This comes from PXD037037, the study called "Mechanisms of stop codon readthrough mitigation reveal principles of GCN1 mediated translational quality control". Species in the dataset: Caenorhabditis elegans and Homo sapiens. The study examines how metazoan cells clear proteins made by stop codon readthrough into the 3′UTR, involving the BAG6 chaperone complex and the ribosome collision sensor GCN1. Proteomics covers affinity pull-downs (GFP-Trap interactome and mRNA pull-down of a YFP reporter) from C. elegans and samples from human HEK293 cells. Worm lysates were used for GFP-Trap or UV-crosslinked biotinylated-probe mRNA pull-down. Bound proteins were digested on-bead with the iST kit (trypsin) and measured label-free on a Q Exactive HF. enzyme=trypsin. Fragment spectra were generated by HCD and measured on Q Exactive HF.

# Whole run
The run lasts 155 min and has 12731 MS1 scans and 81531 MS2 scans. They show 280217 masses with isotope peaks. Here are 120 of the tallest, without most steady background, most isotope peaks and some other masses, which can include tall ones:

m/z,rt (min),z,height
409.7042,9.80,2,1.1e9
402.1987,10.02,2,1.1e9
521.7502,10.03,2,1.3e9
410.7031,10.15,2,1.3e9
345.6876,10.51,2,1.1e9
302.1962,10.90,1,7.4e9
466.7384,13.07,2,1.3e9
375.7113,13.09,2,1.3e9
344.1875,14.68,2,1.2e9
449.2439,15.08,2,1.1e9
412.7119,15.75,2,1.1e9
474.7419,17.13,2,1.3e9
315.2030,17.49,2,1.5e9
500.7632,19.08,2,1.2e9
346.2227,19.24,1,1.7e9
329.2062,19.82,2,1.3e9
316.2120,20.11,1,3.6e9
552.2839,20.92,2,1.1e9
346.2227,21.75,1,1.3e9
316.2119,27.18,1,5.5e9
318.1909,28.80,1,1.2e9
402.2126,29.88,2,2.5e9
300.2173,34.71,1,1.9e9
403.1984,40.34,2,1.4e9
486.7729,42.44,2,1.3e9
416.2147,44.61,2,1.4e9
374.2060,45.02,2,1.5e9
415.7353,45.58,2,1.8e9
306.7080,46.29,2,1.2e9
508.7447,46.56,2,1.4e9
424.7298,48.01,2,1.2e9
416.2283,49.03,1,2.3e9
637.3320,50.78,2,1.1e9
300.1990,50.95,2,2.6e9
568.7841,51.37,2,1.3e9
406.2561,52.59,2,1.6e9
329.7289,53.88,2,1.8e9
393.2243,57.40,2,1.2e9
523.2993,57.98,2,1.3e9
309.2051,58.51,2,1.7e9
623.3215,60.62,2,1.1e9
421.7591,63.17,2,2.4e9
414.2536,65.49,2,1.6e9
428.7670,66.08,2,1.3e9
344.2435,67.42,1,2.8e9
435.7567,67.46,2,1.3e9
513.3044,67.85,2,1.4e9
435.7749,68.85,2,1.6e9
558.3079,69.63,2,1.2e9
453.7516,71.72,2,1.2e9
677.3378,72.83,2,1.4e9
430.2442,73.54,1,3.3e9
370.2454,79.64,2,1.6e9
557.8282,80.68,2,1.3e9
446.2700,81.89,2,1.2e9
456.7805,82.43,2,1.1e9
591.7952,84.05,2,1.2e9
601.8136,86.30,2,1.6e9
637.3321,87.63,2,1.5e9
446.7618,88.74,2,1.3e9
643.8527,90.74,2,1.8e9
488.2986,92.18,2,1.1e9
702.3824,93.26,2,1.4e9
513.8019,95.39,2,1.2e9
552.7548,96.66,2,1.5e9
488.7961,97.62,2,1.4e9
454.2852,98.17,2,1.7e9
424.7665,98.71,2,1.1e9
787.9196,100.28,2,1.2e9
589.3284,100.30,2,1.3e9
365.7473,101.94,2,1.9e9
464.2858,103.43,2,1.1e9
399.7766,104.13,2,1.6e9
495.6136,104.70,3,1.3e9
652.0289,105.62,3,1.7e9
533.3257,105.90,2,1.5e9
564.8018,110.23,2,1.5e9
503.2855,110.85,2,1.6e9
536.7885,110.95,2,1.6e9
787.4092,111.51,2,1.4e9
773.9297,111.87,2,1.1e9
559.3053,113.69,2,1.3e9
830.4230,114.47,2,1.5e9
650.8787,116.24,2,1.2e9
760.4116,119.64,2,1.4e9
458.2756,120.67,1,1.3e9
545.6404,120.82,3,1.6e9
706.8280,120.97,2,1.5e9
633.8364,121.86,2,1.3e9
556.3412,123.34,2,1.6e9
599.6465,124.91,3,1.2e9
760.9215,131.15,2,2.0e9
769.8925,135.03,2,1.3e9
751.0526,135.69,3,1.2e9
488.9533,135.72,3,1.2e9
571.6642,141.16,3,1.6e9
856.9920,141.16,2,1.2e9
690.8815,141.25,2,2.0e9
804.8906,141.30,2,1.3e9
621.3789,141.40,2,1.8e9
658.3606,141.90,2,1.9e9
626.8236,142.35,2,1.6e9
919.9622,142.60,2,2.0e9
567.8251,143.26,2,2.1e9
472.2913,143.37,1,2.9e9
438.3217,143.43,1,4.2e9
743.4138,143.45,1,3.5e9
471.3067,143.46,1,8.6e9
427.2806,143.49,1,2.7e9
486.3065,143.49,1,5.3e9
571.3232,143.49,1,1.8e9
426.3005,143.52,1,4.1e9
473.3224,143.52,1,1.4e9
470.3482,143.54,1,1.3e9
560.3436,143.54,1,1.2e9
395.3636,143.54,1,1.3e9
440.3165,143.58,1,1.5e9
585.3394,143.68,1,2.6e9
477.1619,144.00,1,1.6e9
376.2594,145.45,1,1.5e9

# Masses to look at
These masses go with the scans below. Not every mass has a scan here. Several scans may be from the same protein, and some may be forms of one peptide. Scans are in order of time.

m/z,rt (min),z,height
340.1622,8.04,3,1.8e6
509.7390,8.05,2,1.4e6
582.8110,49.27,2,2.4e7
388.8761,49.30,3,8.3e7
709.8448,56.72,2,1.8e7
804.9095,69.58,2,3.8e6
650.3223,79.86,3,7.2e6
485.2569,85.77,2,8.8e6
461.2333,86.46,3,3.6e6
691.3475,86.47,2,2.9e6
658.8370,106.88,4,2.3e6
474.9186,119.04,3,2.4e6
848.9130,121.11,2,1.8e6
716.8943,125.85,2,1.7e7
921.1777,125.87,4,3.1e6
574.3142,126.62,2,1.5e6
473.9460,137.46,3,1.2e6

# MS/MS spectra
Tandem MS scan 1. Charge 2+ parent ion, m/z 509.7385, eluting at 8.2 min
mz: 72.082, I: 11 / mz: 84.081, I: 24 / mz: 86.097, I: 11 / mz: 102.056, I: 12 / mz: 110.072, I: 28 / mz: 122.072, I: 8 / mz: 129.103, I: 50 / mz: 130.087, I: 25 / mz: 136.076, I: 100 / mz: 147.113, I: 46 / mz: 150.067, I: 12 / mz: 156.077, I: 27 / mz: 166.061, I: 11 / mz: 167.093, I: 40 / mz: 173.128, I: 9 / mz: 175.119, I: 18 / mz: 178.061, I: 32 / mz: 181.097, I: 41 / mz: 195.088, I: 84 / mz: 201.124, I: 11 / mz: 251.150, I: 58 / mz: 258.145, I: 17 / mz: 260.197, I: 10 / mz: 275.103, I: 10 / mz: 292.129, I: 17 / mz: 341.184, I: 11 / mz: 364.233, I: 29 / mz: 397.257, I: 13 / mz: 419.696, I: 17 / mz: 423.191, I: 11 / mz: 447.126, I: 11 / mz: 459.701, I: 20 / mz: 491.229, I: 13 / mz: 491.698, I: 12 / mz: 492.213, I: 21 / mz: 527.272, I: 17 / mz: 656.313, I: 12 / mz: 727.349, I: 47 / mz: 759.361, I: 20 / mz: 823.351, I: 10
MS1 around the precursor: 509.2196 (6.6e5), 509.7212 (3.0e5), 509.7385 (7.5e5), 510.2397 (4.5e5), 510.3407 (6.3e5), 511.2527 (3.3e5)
What each peak is: y(1) +R at 175.119, y(5) at 527.272, y(6) +E at 656.313, y(7) +A at 727.349, b(2) +YQ at 292.129, b(4) +AE at 492.213, y(8)-NH3^2 at 419.696, b(2)-NH3 at 275.103, Imm-E at 102.056, Imm-H at 110.072, Imm-Y at 136.076
Best hit: YQAEGHGTR
Probability: 98%
From: Transmembrane GTPase fzo-1 (fzo-1, Q23424)

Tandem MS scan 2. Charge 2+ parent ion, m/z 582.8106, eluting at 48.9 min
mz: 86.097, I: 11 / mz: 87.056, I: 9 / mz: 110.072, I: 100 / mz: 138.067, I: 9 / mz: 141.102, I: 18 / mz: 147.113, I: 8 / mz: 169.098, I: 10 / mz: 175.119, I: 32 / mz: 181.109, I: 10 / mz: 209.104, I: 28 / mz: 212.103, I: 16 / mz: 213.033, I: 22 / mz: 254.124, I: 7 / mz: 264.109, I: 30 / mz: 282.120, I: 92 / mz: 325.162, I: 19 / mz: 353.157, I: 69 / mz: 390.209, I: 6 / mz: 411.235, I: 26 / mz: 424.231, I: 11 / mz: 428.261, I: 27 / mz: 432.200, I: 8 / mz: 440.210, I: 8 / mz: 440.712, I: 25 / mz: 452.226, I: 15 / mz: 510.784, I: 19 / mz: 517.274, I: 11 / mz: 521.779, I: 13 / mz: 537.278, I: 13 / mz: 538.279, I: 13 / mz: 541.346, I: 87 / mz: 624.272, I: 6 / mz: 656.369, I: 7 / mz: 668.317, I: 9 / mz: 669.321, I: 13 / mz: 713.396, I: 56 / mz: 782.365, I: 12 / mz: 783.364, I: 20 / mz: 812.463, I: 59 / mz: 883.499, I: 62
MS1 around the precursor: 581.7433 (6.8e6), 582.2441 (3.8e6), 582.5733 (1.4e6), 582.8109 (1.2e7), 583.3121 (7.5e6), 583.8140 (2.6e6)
What each peak is: y(1) +R at 175.119, y(4) +PGV at 428.261, y(5) +I at 541.346, y(6) +D at 656.369, y(7) +G at 713.396, y(8) +V at 812.463, y(9) +A at 883.499, y(10)^2 +H at 510.784, b(3) +SGH at 282.120, b(4) +A at 353.157, b(5) +V at 452.226, b(7) +GD at 624.272, y(4)-NH3 at 411.235, b(3)-H2O at 264.109, a(3) at 254.124, a(4) at 325.162, a(5) at 424.231, internal HA-CO at 181.109, internal HA at 209.104, Imm-L/I at 86.097, Imm-H at 110.072
Best hit: SGHAVGDIPGVR
Probability: 99%
From: Small ribosomal subunit protein uS12 (rps-23, Q19877)

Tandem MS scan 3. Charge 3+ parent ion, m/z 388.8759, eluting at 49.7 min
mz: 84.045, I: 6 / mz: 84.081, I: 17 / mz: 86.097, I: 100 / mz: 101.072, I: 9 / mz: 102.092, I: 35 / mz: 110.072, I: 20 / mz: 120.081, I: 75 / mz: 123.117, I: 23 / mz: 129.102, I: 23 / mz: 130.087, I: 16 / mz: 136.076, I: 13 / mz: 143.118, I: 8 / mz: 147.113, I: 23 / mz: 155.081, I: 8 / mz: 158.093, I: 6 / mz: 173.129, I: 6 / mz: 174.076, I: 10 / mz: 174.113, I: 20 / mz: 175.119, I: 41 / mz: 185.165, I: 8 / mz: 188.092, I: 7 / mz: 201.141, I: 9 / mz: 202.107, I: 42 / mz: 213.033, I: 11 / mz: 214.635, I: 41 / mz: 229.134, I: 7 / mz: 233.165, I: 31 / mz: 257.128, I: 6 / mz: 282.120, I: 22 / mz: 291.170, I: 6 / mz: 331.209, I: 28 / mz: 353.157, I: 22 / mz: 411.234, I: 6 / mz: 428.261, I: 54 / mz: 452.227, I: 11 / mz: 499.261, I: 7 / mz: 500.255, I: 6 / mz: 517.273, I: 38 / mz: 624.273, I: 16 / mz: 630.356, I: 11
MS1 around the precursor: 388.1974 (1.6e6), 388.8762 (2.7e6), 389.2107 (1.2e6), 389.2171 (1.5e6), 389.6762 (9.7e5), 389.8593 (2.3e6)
Same neutral mass as scan 2, in a different charge state. Shared peaks include scan 2's b(3), b(4), b(5), b(7), y(1) and y(4).
What each peak is: y(1) +R at 175.119, y(3) +GV at 331.209, y(4) +P at 428.261, y(4)^2 at 214.635, b(3) +SGH at 282.120, b(4) +A at 353.157, b(5) +V at 452.227, b(7) +GD at 624.273, y(1)-NH3 at 158.093, y(4)-NH3 at 411.234, internal PG at 155.081, Imm-L/I at 86.097, Imm-H at 110.072
Best hit: SGHAVGDIPGVR
Probability: 99%
From: Small ribosomal subunit protein uS12 (rps-23, Q19877)

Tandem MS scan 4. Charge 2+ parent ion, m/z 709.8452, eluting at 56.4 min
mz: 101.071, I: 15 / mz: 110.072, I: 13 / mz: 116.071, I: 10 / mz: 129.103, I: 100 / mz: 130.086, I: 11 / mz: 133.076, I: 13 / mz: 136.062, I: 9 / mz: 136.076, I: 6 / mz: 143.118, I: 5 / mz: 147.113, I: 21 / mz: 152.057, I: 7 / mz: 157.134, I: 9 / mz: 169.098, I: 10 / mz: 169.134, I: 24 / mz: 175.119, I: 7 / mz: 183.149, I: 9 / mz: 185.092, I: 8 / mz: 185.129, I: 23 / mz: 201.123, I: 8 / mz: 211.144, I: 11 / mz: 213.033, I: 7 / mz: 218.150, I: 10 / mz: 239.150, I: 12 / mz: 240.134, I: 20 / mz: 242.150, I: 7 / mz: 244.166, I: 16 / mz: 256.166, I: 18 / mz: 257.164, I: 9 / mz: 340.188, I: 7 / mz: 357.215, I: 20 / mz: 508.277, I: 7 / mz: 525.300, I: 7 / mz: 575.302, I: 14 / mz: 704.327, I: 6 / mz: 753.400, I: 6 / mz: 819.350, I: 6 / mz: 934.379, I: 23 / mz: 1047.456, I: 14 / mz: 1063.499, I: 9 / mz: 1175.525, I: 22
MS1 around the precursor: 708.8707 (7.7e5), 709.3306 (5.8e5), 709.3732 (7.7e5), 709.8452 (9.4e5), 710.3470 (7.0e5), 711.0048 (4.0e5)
What each peak is: -
Best hit: unknown

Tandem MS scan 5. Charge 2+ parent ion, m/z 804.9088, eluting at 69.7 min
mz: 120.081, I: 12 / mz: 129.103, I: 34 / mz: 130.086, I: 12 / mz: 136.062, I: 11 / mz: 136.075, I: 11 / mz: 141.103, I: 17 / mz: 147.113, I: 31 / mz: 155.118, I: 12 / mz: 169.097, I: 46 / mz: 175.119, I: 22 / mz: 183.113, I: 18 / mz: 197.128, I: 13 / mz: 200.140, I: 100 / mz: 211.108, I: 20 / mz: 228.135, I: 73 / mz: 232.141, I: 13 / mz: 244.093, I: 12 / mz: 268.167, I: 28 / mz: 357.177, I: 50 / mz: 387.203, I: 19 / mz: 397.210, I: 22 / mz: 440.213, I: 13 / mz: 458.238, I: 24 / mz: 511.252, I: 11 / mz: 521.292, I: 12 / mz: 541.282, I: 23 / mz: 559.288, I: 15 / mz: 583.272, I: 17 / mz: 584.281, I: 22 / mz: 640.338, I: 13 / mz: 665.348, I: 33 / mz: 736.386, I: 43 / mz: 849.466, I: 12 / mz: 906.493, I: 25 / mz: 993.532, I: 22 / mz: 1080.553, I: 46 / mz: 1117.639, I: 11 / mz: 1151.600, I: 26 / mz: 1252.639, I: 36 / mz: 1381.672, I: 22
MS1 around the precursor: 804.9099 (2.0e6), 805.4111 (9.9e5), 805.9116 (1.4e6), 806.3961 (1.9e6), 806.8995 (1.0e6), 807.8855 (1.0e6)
What each peak is: y(1) +K at 147.113, y(5) at 521.292, y(7) +GS at 665.348, y(8) +A at 736.386, y(9) +I at 849.466, y(10) +G at 906.493, y(11) +S at 993.532, y(12) +S at 1080.553, y(13) +A at 1151.600, y(14) +T at 1252.639, y(15) +E at 1381.672, b(2) +NL at 228.135, b(3) +E at 357.177, y(1)-H2O at 129.103, y(1)-NH3 at 130.086, b(2)-NH3 at 211.108, b(4)-H2O at 440.213, b(5)-H2O at 511.252, a(2) at 200.140
Best hit: NLETASSGIAGSSSSIK
Probability: 99%
From: Domain of unknown function WSN domain-containing protein (CELE_M70.1, U4PFG4)

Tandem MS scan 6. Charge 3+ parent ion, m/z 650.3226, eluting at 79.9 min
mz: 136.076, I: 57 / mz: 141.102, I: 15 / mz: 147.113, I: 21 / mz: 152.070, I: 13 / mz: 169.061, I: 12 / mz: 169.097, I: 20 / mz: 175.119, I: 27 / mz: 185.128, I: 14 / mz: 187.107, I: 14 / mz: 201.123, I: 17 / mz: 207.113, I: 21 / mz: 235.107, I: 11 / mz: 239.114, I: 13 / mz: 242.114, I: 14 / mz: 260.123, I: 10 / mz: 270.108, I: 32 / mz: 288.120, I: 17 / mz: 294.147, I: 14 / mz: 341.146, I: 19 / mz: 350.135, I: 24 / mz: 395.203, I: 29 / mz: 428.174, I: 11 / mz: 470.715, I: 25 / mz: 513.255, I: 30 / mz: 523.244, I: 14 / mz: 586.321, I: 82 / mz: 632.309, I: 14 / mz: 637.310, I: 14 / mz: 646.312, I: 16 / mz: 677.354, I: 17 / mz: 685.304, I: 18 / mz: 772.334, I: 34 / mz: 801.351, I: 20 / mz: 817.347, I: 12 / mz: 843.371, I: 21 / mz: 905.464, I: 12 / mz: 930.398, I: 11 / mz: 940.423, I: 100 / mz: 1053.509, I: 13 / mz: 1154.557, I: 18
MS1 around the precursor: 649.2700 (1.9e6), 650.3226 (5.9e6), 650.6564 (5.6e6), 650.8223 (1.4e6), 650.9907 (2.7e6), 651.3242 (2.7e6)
What each peak is: y(1) +R at 175.119, y(4) +SNH at 513.255, y(6) +GD at 685.304, y(7) +S at 772.334, y(8) +A at 843.371, y(9) +P at 940.423, y(9)^2 at 470.715, y(10) +L at 1053.509, y(11) +T at 1154.557, y(12)^2 +H at 646.312, b(3) +[+42.0106]-SGT at 288.120, y(12)-H2O^2 at 637.310, b(2)-H2O at 169.061, b(3)-H2O at 270.108, b(4)-H2O at 341.146, b(5)-H2O at 428.174, a(3) at 260.123, internal PA-CO at 141.102, internal PA at 169.097, internal SL at 201.123, internal HT at 239.114
Best hit: [+42.0106]-SGTASLVHTLPASGDSNHR
Probability: 99%
From: Transmembrane GTPase fzo-1 (fzo-1, Q23424)

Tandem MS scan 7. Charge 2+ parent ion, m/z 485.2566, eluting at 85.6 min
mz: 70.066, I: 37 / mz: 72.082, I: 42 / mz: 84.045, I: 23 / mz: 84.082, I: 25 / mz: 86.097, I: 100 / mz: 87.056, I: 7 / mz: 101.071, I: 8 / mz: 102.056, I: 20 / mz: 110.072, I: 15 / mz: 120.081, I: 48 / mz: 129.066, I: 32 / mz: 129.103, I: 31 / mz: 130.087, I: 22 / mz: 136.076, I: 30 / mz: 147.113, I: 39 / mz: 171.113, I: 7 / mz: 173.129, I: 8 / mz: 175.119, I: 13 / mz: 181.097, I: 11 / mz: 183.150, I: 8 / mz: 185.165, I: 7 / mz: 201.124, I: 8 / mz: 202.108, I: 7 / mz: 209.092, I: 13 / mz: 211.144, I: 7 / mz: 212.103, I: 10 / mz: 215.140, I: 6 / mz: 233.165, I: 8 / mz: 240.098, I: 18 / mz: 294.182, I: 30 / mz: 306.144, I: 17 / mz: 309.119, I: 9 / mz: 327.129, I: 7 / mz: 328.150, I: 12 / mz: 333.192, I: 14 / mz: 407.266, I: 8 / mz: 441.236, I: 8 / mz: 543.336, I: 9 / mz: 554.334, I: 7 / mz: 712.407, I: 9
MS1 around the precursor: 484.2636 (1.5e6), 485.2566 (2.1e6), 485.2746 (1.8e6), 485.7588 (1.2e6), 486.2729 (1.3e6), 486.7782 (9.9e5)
What each peak is: y(1) +K at 147.113, y(2) +F at 294.182, y(3) +I at 407.266, y(4) +F at 554.334, y(6) +SA at 712.407, y(1)-H2O at 129.103, y(1)-NH3 at 130.087, b(2)-H2O at 240.098, b(3)-H2O at 327.129, a(1) at 102.056, internal SAF at 306.144, Imm-E-H2O at 84.045, Imm-K-NH3 at 84.082, Imm-L/I at 86.097, Imm-Q at 101.071, Imm-F at 120.081
Best hit: EQSAFIFK
Probability: 95%
From: UDP-glucuronosyltransferase (ugt-62, Q21603)

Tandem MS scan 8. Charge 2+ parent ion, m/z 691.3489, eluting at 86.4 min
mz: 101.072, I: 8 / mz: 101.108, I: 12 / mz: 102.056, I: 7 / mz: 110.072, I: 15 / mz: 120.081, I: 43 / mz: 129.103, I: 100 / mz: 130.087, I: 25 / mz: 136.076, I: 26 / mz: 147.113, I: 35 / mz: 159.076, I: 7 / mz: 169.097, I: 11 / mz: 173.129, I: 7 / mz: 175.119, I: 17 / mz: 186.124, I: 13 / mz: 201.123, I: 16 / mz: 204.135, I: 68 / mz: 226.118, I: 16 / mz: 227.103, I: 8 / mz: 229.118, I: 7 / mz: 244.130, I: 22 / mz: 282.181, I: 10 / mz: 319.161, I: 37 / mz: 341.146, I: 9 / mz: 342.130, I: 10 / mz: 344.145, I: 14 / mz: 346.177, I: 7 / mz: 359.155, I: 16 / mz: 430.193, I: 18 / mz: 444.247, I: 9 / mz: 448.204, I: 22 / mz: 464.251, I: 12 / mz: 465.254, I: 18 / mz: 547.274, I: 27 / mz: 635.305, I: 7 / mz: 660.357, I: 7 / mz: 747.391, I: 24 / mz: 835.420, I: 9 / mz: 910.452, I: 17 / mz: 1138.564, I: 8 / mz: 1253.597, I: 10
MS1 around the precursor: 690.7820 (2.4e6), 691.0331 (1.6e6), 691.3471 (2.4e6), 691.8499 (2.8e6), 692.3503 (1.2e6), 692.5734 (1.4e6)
What each peak is: y(1) +K at 147.113, y(2) +G at 204.135, y(3) +D at 319.161, y(4) +E at 448.204, y(5) +V at 547.274, y(6) +I at 660.357, y(7) +S at 747.391, y(8) +Y at 910.452, y(10) +DL at 1138.564, y(11) +D at 1253.597, b(2) +KD at 244.130, b(3) +D at 359.155, b(5) +LY at 635.305, b(7) +SI at 835.420, y(1)-H2O at 129.103, y(1)-NH3 at 130.087, y(2)-H2O at 186.124, y(4)-H2O at 430.193, b(2)-H2O at 226.118, b(2)-NH3 at 227.103, b(3)-H2O at 341.146, b(3)-NH3 at 342.130, a(1) at 101.108, internal SI-CO at 173.129, internal SI at 201.123, internal DL at 229.118, internal DDL at 344.145, Imm-E at 102.056, Imm-Y at 136.076
Best hit: KDDLYSIVEDGK
Probability: 99%
From: a variant or close relative of Domain of unknown function WSN domain-containing protein (CELE_M70.1, U4PFG4)

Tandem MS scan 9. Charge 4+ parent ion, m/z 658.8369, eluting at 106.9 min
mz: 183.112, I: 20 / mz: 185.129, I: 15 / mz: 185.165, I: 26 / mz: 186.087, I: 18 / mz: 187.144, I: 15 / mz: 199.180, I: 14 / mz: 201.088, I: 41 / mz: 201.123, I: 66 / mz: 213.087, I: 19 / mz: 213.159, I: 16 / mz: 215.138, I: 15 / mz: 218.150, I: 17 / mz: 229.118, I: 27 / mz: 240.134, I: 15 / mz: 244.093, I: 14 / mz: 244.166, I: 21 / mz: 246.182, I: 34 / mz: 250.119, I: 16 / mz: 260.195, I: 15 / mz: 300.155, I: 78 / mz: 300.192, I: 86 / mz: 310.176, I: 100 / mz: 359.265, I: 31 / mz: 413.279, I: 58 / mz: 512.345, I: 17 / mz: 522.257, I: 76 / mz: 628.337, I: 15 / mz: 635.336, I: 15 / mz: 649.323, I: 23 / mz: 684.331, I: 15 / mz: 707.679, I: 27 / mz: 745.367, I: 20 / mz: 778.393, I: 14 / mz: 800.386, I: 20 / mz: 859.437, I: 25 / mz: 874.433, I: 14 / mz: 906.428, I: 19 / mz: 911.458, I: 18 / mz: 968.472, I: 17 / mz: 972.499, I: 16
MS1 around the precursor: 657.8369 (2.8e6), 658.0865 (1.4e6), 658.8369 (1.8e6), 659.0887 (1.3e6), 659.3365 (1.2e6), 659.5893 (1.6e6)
What each peak is: y(2) +YK at 310.176, y(4) +PD at 522.257, y(5) +L at 635.336, y(7) +SH at 859.437, y(8) +L at 972.499, y(15)^2 at 911.458, y(17)^2 +GG at 968.472, y(19)^3 +AN at 707.679, y(20)^3 +L at 745.367, y(21)^3 +V at 778.393, b(3) +VAE at 300.155
Best hit: VAEVLANGGHDVTM[+15.9949]IHLSHLPDYK
Probability: 90%
From: UDP-glucuronosyltransferase (ugt-62, Q21603)

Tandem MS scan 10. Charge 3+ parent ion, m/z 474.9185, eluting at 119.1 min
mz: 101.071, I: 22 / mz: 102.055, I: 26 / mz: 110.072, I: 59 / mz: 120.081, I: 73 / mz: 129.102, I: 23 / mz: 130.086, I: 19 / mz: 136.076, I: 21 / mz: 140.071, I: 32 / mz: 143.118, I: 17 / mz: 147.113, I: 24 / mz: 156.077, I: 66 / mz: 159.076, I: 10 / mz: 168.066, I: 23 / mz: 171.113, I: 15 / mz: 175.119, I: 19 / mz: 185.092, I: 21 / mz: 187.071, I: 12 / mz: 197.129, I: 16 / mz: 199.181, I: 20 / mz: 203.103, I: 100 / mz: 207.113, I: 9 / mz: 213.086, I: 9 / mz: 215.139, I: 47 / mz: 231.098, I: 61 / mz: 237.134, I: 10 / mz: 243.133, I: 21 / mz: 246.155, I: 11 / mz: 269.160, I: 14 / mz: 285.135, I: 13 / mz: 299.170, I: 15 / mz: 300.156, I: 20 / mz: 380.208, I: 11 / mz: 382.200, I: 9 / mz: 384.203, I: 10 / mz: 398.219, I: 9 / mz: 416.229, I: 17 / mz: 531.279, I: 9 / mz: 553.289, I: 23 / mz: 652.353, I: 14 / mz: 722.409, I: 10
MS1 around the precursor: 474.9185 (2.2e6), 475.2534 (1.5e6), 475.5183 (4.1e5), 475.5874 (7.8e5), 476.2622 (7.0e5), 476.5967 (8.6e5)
What each peak is: y(1) +H at 156.077, y(2) +L at 269.160, y(3) +F at 416.229, y(4) +H at 553.289, y(5) +V at 652.353, b(2) +TE at 231.098, y(3)-H2O at 398.219, y(6)-NH3^2 at 382.200, y(9)-H2O^2 at 531.279, b(2)-H2O at 213.086, a(2) at 203.103, internal GL-CO at 143.118, internal EG-CO at 159.076, internal GL at 171.113, internal EG at 187.071, internal EI-CO at 215.139, internal VH at 237.134, internal EI at 243.133, internal HF at 285.135, internal GLQ at 299.170, internal IEG at 300.156, internal VHF at 384.203, Imm-Q at 101.071, Imm-E at 102.055, Imm-H at 110.072, Imm-F at 120.081
Best hit: TEIEGLQVHFLH
Probability: 99%
From: Epoxide hydrolase (CELE_W01A11.1, Q23068)

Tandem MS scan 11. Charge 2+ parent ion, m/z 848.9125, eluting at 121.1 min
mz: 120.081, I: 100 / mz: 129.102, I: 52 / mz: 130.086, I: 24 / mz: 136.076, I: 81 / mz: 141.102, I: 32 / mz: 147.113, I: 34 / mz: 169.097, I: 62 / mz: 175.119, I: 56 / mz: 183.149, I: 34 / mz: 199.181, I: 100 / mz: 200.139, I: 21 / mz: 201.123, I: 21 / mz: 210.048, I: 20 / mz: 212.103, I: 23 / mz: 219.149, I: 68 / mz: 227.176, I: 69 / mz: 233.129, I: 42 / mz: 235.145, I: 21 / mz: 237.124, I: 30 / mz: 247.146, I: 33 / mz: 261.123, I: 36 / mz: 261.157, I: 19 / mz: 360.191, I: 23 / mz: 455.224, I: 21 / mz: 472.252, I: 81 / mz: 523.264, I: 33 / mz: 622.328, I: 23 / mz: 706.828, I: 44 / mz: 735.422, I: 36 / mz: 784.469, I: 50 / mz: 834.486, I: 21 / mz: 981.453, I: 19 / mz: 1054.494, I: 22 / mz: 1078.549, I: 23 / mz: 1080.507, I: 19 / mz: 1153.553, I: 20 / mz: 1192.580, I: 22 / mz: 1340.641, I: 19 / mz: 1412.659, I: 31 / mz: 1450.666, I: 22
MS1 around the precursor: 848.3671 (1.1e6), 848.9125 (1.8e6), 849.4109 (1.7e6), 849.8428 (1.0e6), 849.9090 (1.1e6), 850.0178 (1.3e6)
What each peak is: y(1) +R at 175.119, y(5) at 523.264, y(6) +V at 622.328, y(7) +L at 735.422, y(8) +V at 834.486, y(10) +DE at 1078.549, y(11) +N at 1192.580, y(13) +EE at 1450.666, b(2) +FV at 247.146, a(2) at 219.149, Imm-F at 120.081
Best hit: FVEENDEVLVSGFGR
Probability: 99%
From: Small ribosomal subunit protein uS12 (rps-23, Q19877)

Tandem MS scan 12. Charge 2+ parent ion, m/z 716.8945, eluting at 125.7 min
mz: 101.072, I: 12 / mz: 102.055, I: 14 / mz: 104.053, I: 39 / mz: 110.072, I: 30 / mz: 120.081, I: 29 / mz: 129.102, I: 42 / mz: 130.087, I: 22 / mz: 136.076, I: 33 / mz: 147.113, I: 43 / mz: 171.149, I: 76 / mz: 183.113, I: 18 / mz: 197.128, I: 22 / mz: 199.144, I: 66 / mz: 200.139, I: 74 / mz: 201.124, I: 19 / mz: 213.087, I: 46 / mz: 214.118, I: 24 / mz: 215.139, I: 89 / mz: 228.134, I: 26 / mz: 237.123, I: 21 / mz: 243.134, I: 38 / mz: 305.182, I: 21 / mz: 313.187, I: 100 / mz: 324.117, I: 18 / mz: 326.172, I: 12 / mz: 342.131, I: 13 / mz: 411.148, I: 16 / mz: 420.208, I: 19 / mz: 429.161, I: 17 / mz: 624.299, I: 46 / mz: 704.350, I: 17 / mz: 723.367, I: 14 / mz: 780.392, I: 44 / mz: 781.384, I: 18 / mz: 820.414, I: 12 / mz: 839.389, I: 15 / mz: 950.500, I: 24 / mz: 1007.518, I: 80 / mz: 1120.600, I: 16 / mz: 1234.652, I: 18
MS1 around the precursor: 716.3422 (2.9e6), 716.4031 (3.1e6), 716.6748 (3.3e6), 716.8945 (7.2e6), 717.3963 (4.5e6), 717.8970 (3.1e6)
What each peak is: y(1) +K at 147.113, y(3) +SA at 305.182, y(4) +D at 420.208, y(6) +GF at 624.299, y(7) +V at 723.367, y(8) +G at 780.392, y(10) +GL at 950.500, y(11) +G at 1007.518, y(12) +I at 1120.600, y(13) +N at 1234.652, b(2) +VV at 199.144, b(3) +N at 313.187, y(1)-H2O at 129.102, y(1)-NH3 at 130.087, y(2)-H2O at 200.139, y(2)-NH3 at 201.124, a(2) at 171.149, internal VN at 214.118, internal NI at 228.134, Imm-F at 120.081
Best hit: VVNIGGLGVGFDSAK
Probability: 99%
From: UDP-glucuronosyltransferase (ugt-62, Q21603)

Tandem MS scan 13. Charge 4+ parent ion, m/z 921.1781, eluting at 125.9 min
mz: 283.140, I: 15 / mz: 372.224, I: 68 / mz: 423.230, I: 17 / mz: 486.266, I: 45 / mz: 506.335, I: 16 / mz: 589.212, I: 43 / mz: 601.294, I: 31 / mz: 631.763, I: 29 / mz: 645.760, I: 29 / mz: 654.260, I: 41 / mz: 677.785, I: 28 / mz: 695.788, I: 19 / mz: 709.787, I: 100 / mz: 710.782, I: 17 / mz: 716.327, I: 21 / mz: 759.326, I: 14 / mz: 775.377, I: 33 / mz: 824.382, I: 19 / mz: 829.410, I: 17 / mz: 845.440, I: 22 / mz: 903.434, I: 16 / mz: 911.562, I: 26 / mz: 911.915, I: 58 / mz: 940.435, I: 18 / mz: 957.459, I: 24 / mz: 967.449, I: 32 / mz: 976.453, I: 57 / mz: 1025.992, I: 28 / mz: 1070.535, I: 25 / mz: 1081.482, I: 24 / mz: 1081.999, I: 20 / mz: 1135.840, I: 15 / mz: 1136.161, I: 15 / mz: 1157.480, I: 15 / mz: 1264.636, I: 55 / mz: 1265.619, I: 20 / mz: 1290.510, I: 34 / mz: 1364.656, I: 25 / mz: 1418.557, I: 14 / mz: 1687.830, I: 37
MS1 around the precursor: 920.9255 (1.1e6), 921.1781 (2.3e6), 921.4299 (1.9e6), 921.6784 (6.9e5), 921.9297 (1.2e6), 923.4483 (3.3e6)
What each peak is: y(3) +PQK at 372.224, y(4) +N at 486.266, y(5) +D at 601.294, y(6) +D at 716.327, y(7) +L at 829.410, y(8) +Q at 957.459, y(9) +L at 1070.535, y(11) +GH at 1264.636, y(14)^2 +GEV at 775.377, y(17)^2 +GSE at 911.915, y(18)^2 +E at 976.453, y(19)^2 +V at 1025.992, b(12)^2 at 695.788, y(8)-NH3 at 940.435, y(17)-NH3^2 at 903.434, y(18)-H2O^2 at 967.449, internal PQG at 283.140
Best hit: LPQGMGHTTC[+57.0215]C[+57.0215]FLQVEGSEGEVGHLQLDDNPQK
Probability: 90%
From: Transmembrane GTPase fzo-1 (fzo-1, Q23424)

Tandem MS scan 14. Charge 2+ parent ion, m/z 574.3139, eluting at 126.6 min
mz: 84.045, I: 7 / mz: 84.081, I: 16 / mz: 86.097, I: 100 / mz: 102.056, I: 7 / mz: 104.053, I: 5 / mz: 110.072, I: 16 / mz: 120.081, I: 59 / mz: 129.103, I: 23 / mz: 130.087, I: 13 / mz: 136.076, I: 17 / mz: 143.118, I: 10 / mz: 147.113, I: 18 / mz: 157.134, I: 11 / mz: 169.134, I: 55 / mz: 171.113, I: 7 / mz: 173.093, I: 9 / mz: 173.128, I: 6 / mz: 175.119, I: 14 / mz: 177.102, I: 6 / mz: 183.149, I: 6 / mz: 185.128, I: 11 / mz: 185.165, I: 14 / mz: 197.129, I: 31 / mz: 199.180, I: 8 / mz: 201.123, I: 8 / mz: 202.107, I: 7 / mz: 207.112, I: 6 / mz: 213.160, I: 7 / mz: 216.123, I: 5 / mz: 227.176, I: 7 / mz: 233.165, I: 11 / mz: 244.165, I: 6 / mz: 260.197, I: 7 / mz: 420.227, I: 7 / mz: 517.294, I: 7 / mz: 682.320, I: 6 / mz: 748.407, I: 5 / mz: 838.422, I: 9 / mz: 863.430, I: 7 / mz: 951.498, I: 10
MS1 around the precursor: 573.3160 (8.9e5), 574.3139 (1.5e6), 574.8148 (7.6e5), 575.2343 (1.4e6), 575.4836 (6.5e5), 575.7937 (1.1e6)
What each peak is: y(1) +K at 147.113, y(2) +L at 260.197, y(3) +C[+57.0215] at 420.227, y(5) +FD at 682.320, y(7) +GV at 838.422, y(8) +I at 951.498, b(2) +PV at 197.129, y(1)-H2O at 129.103, y(1)-NH3 at 130.087, a(2) at 169.134, internal IG-CO at 143.118, internal IG at 171.113, internal VI-CO at 185.165, internal VI at 213.160, Imm-K-NH3 at 84.081, Imm-L/I at 86.097, Imm-F at 120.081
Best hit: PVIGVFDC[+57.0215]LK
Probability: 99%
From: Domain of unknown function WSN domain-containing protein (CELE_M70.1, U4PFG4)

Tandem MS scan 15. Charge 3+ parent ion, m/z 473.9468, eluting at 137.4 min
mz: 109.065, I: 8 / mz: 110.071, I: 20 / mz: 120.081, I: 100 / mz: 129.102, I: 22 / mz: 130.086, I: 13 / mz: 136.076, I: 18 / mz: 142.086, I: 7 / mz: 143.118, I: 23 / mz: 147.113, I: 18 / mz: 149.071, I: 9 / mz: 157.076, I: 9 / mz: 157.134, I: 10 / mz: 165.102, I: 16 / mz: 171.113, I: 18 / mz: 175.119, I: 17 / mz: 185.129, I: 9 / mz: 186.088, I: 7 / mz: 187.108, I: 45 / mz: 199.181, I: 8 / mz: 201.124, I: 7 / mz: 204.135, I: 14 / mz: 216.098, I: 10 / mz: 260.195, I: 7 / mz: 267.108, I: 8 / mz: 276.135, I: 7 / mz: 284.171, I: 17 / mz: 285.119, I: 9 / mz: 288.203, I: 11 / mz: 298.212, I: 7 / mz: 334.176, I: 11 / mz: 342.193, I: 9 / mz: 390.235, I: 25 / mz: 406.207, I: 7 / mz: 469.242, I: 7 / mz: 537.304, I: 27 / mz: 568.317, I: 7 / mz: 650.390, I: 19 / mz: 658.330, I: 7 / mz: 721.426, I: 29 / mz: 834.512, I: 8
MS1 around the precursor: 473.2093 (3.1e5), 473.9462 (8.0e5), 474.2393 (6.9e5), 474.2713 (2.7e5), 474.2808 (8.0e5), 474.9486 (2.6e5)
What each peak is: y(1) +K at 147.113, y(2) +G at 204.135, y(3) +K[+58.0055] at 390.235, y(4) +F at 537.304, y(5) +L at 650.390, y(6) +A at 721.426, y(7) +I at 834.512, b(2) +VA at 171.113, y(1)-H2O at 129.102, y(1)-NH3 at 130.086, y(2)-NH3 at 187.108, b(6)-H2O at 568.317, a(2) at 143.118, internal IA-CO at 157.134, internal IA at 185.129, internal AN at 186.088, internal SL at 201.124, internal NT at 216.098, internal LIA at 298.212, internal FK[+58.0055] at 334.176, Imm-F at 120.081
Best hit: VANTSLIALFK[+58.0055]GK
Probability: 75%
From: Small ribosomal subunit protein uS12 (rps-23, Q19877), if the peptide is right

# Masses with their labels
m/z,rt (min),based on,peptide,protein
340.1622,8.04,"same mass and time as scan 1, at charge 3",YQAEGHGTR,fzo-1
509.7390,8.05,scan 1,YQAEGHGTR,fzo-1
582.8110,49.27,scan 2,SGHAVGDIPGVR,rps-23
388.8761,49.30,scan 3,SGHAVGDIPGVR,rps-23
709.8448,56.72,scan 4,unlabelled,-
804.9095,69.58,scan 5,NLETASSGIAGSSSSIK,Domain of unknown function WSN domain-containing protein (U4PFG4)
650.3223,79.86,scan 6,[+42.0106]-SGTASLVHTLPASGDSNHR,fzo-1
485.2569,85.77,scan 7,EQSAFIFK,ugt-62
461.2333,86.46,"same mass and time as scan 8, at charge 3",KDDLYSIVEDGK,a variant or close relative of Domain of unknown function WSN domain-containing protein (U4PFG4)
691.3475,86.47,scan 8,KDDLYSIVEDGK,a variant or close relative of Domain of unknown function WSN domain-containing protein (U4PFG4)
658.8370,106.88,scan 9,VAEVLANGGHDVTM[+15.9949]IHLSHLPDYK,ugt-62
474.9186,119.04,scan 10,TEIEGLQVHFLH,Epoxide hydrolase (Q23068)
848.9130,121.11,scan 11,FVEENDEVLVSGFGR,rps-23
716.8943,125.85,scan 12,VVNIGGLGVGFDSAK,ugt-62
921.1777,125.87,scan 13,LPQGMGHTTC[+57.0215]C[+57.0215]FLQVEGSEGEVGHLQLDDNPQK,fzo-1
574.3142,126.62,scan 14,PVIGVFDC[+57.0215]LK,Domain of unknown function WSN domain-containing protein (U4PFG4)
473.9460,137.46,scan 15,VANTSLIALFK[+58.0055]GK (uncertain),"rps-23, if the peptide is right"

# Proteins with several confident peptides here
- Scans 1, 6 and 13: 3 peptides of Transmembrane GTPase fzo-1 (fzo-1, Q23424). These scans cover residues 2-20, 126-158 and 336-344 of its 774 residues.
- Scans 2, 3 and 11: 2 peptides of Small ribosomal subunit protein uS12 (rps-23, Q19877). These scans cover residues 93-119 of its 143 residues. Scan 15 may belong here too.
- Scans 5, 8 and 14: 3 peptides of Domain of unknown function WSN domain-containing protein (CELE_M70.1, U4PFG4) or of its close relatives.
- Scans 7, 9 and 12: 3 peptides of UDP-glucuronosyltransferase (ugt-62, Q21603). These scans cover residues 37-60, 89-96 and 270-284 of its 531 residues.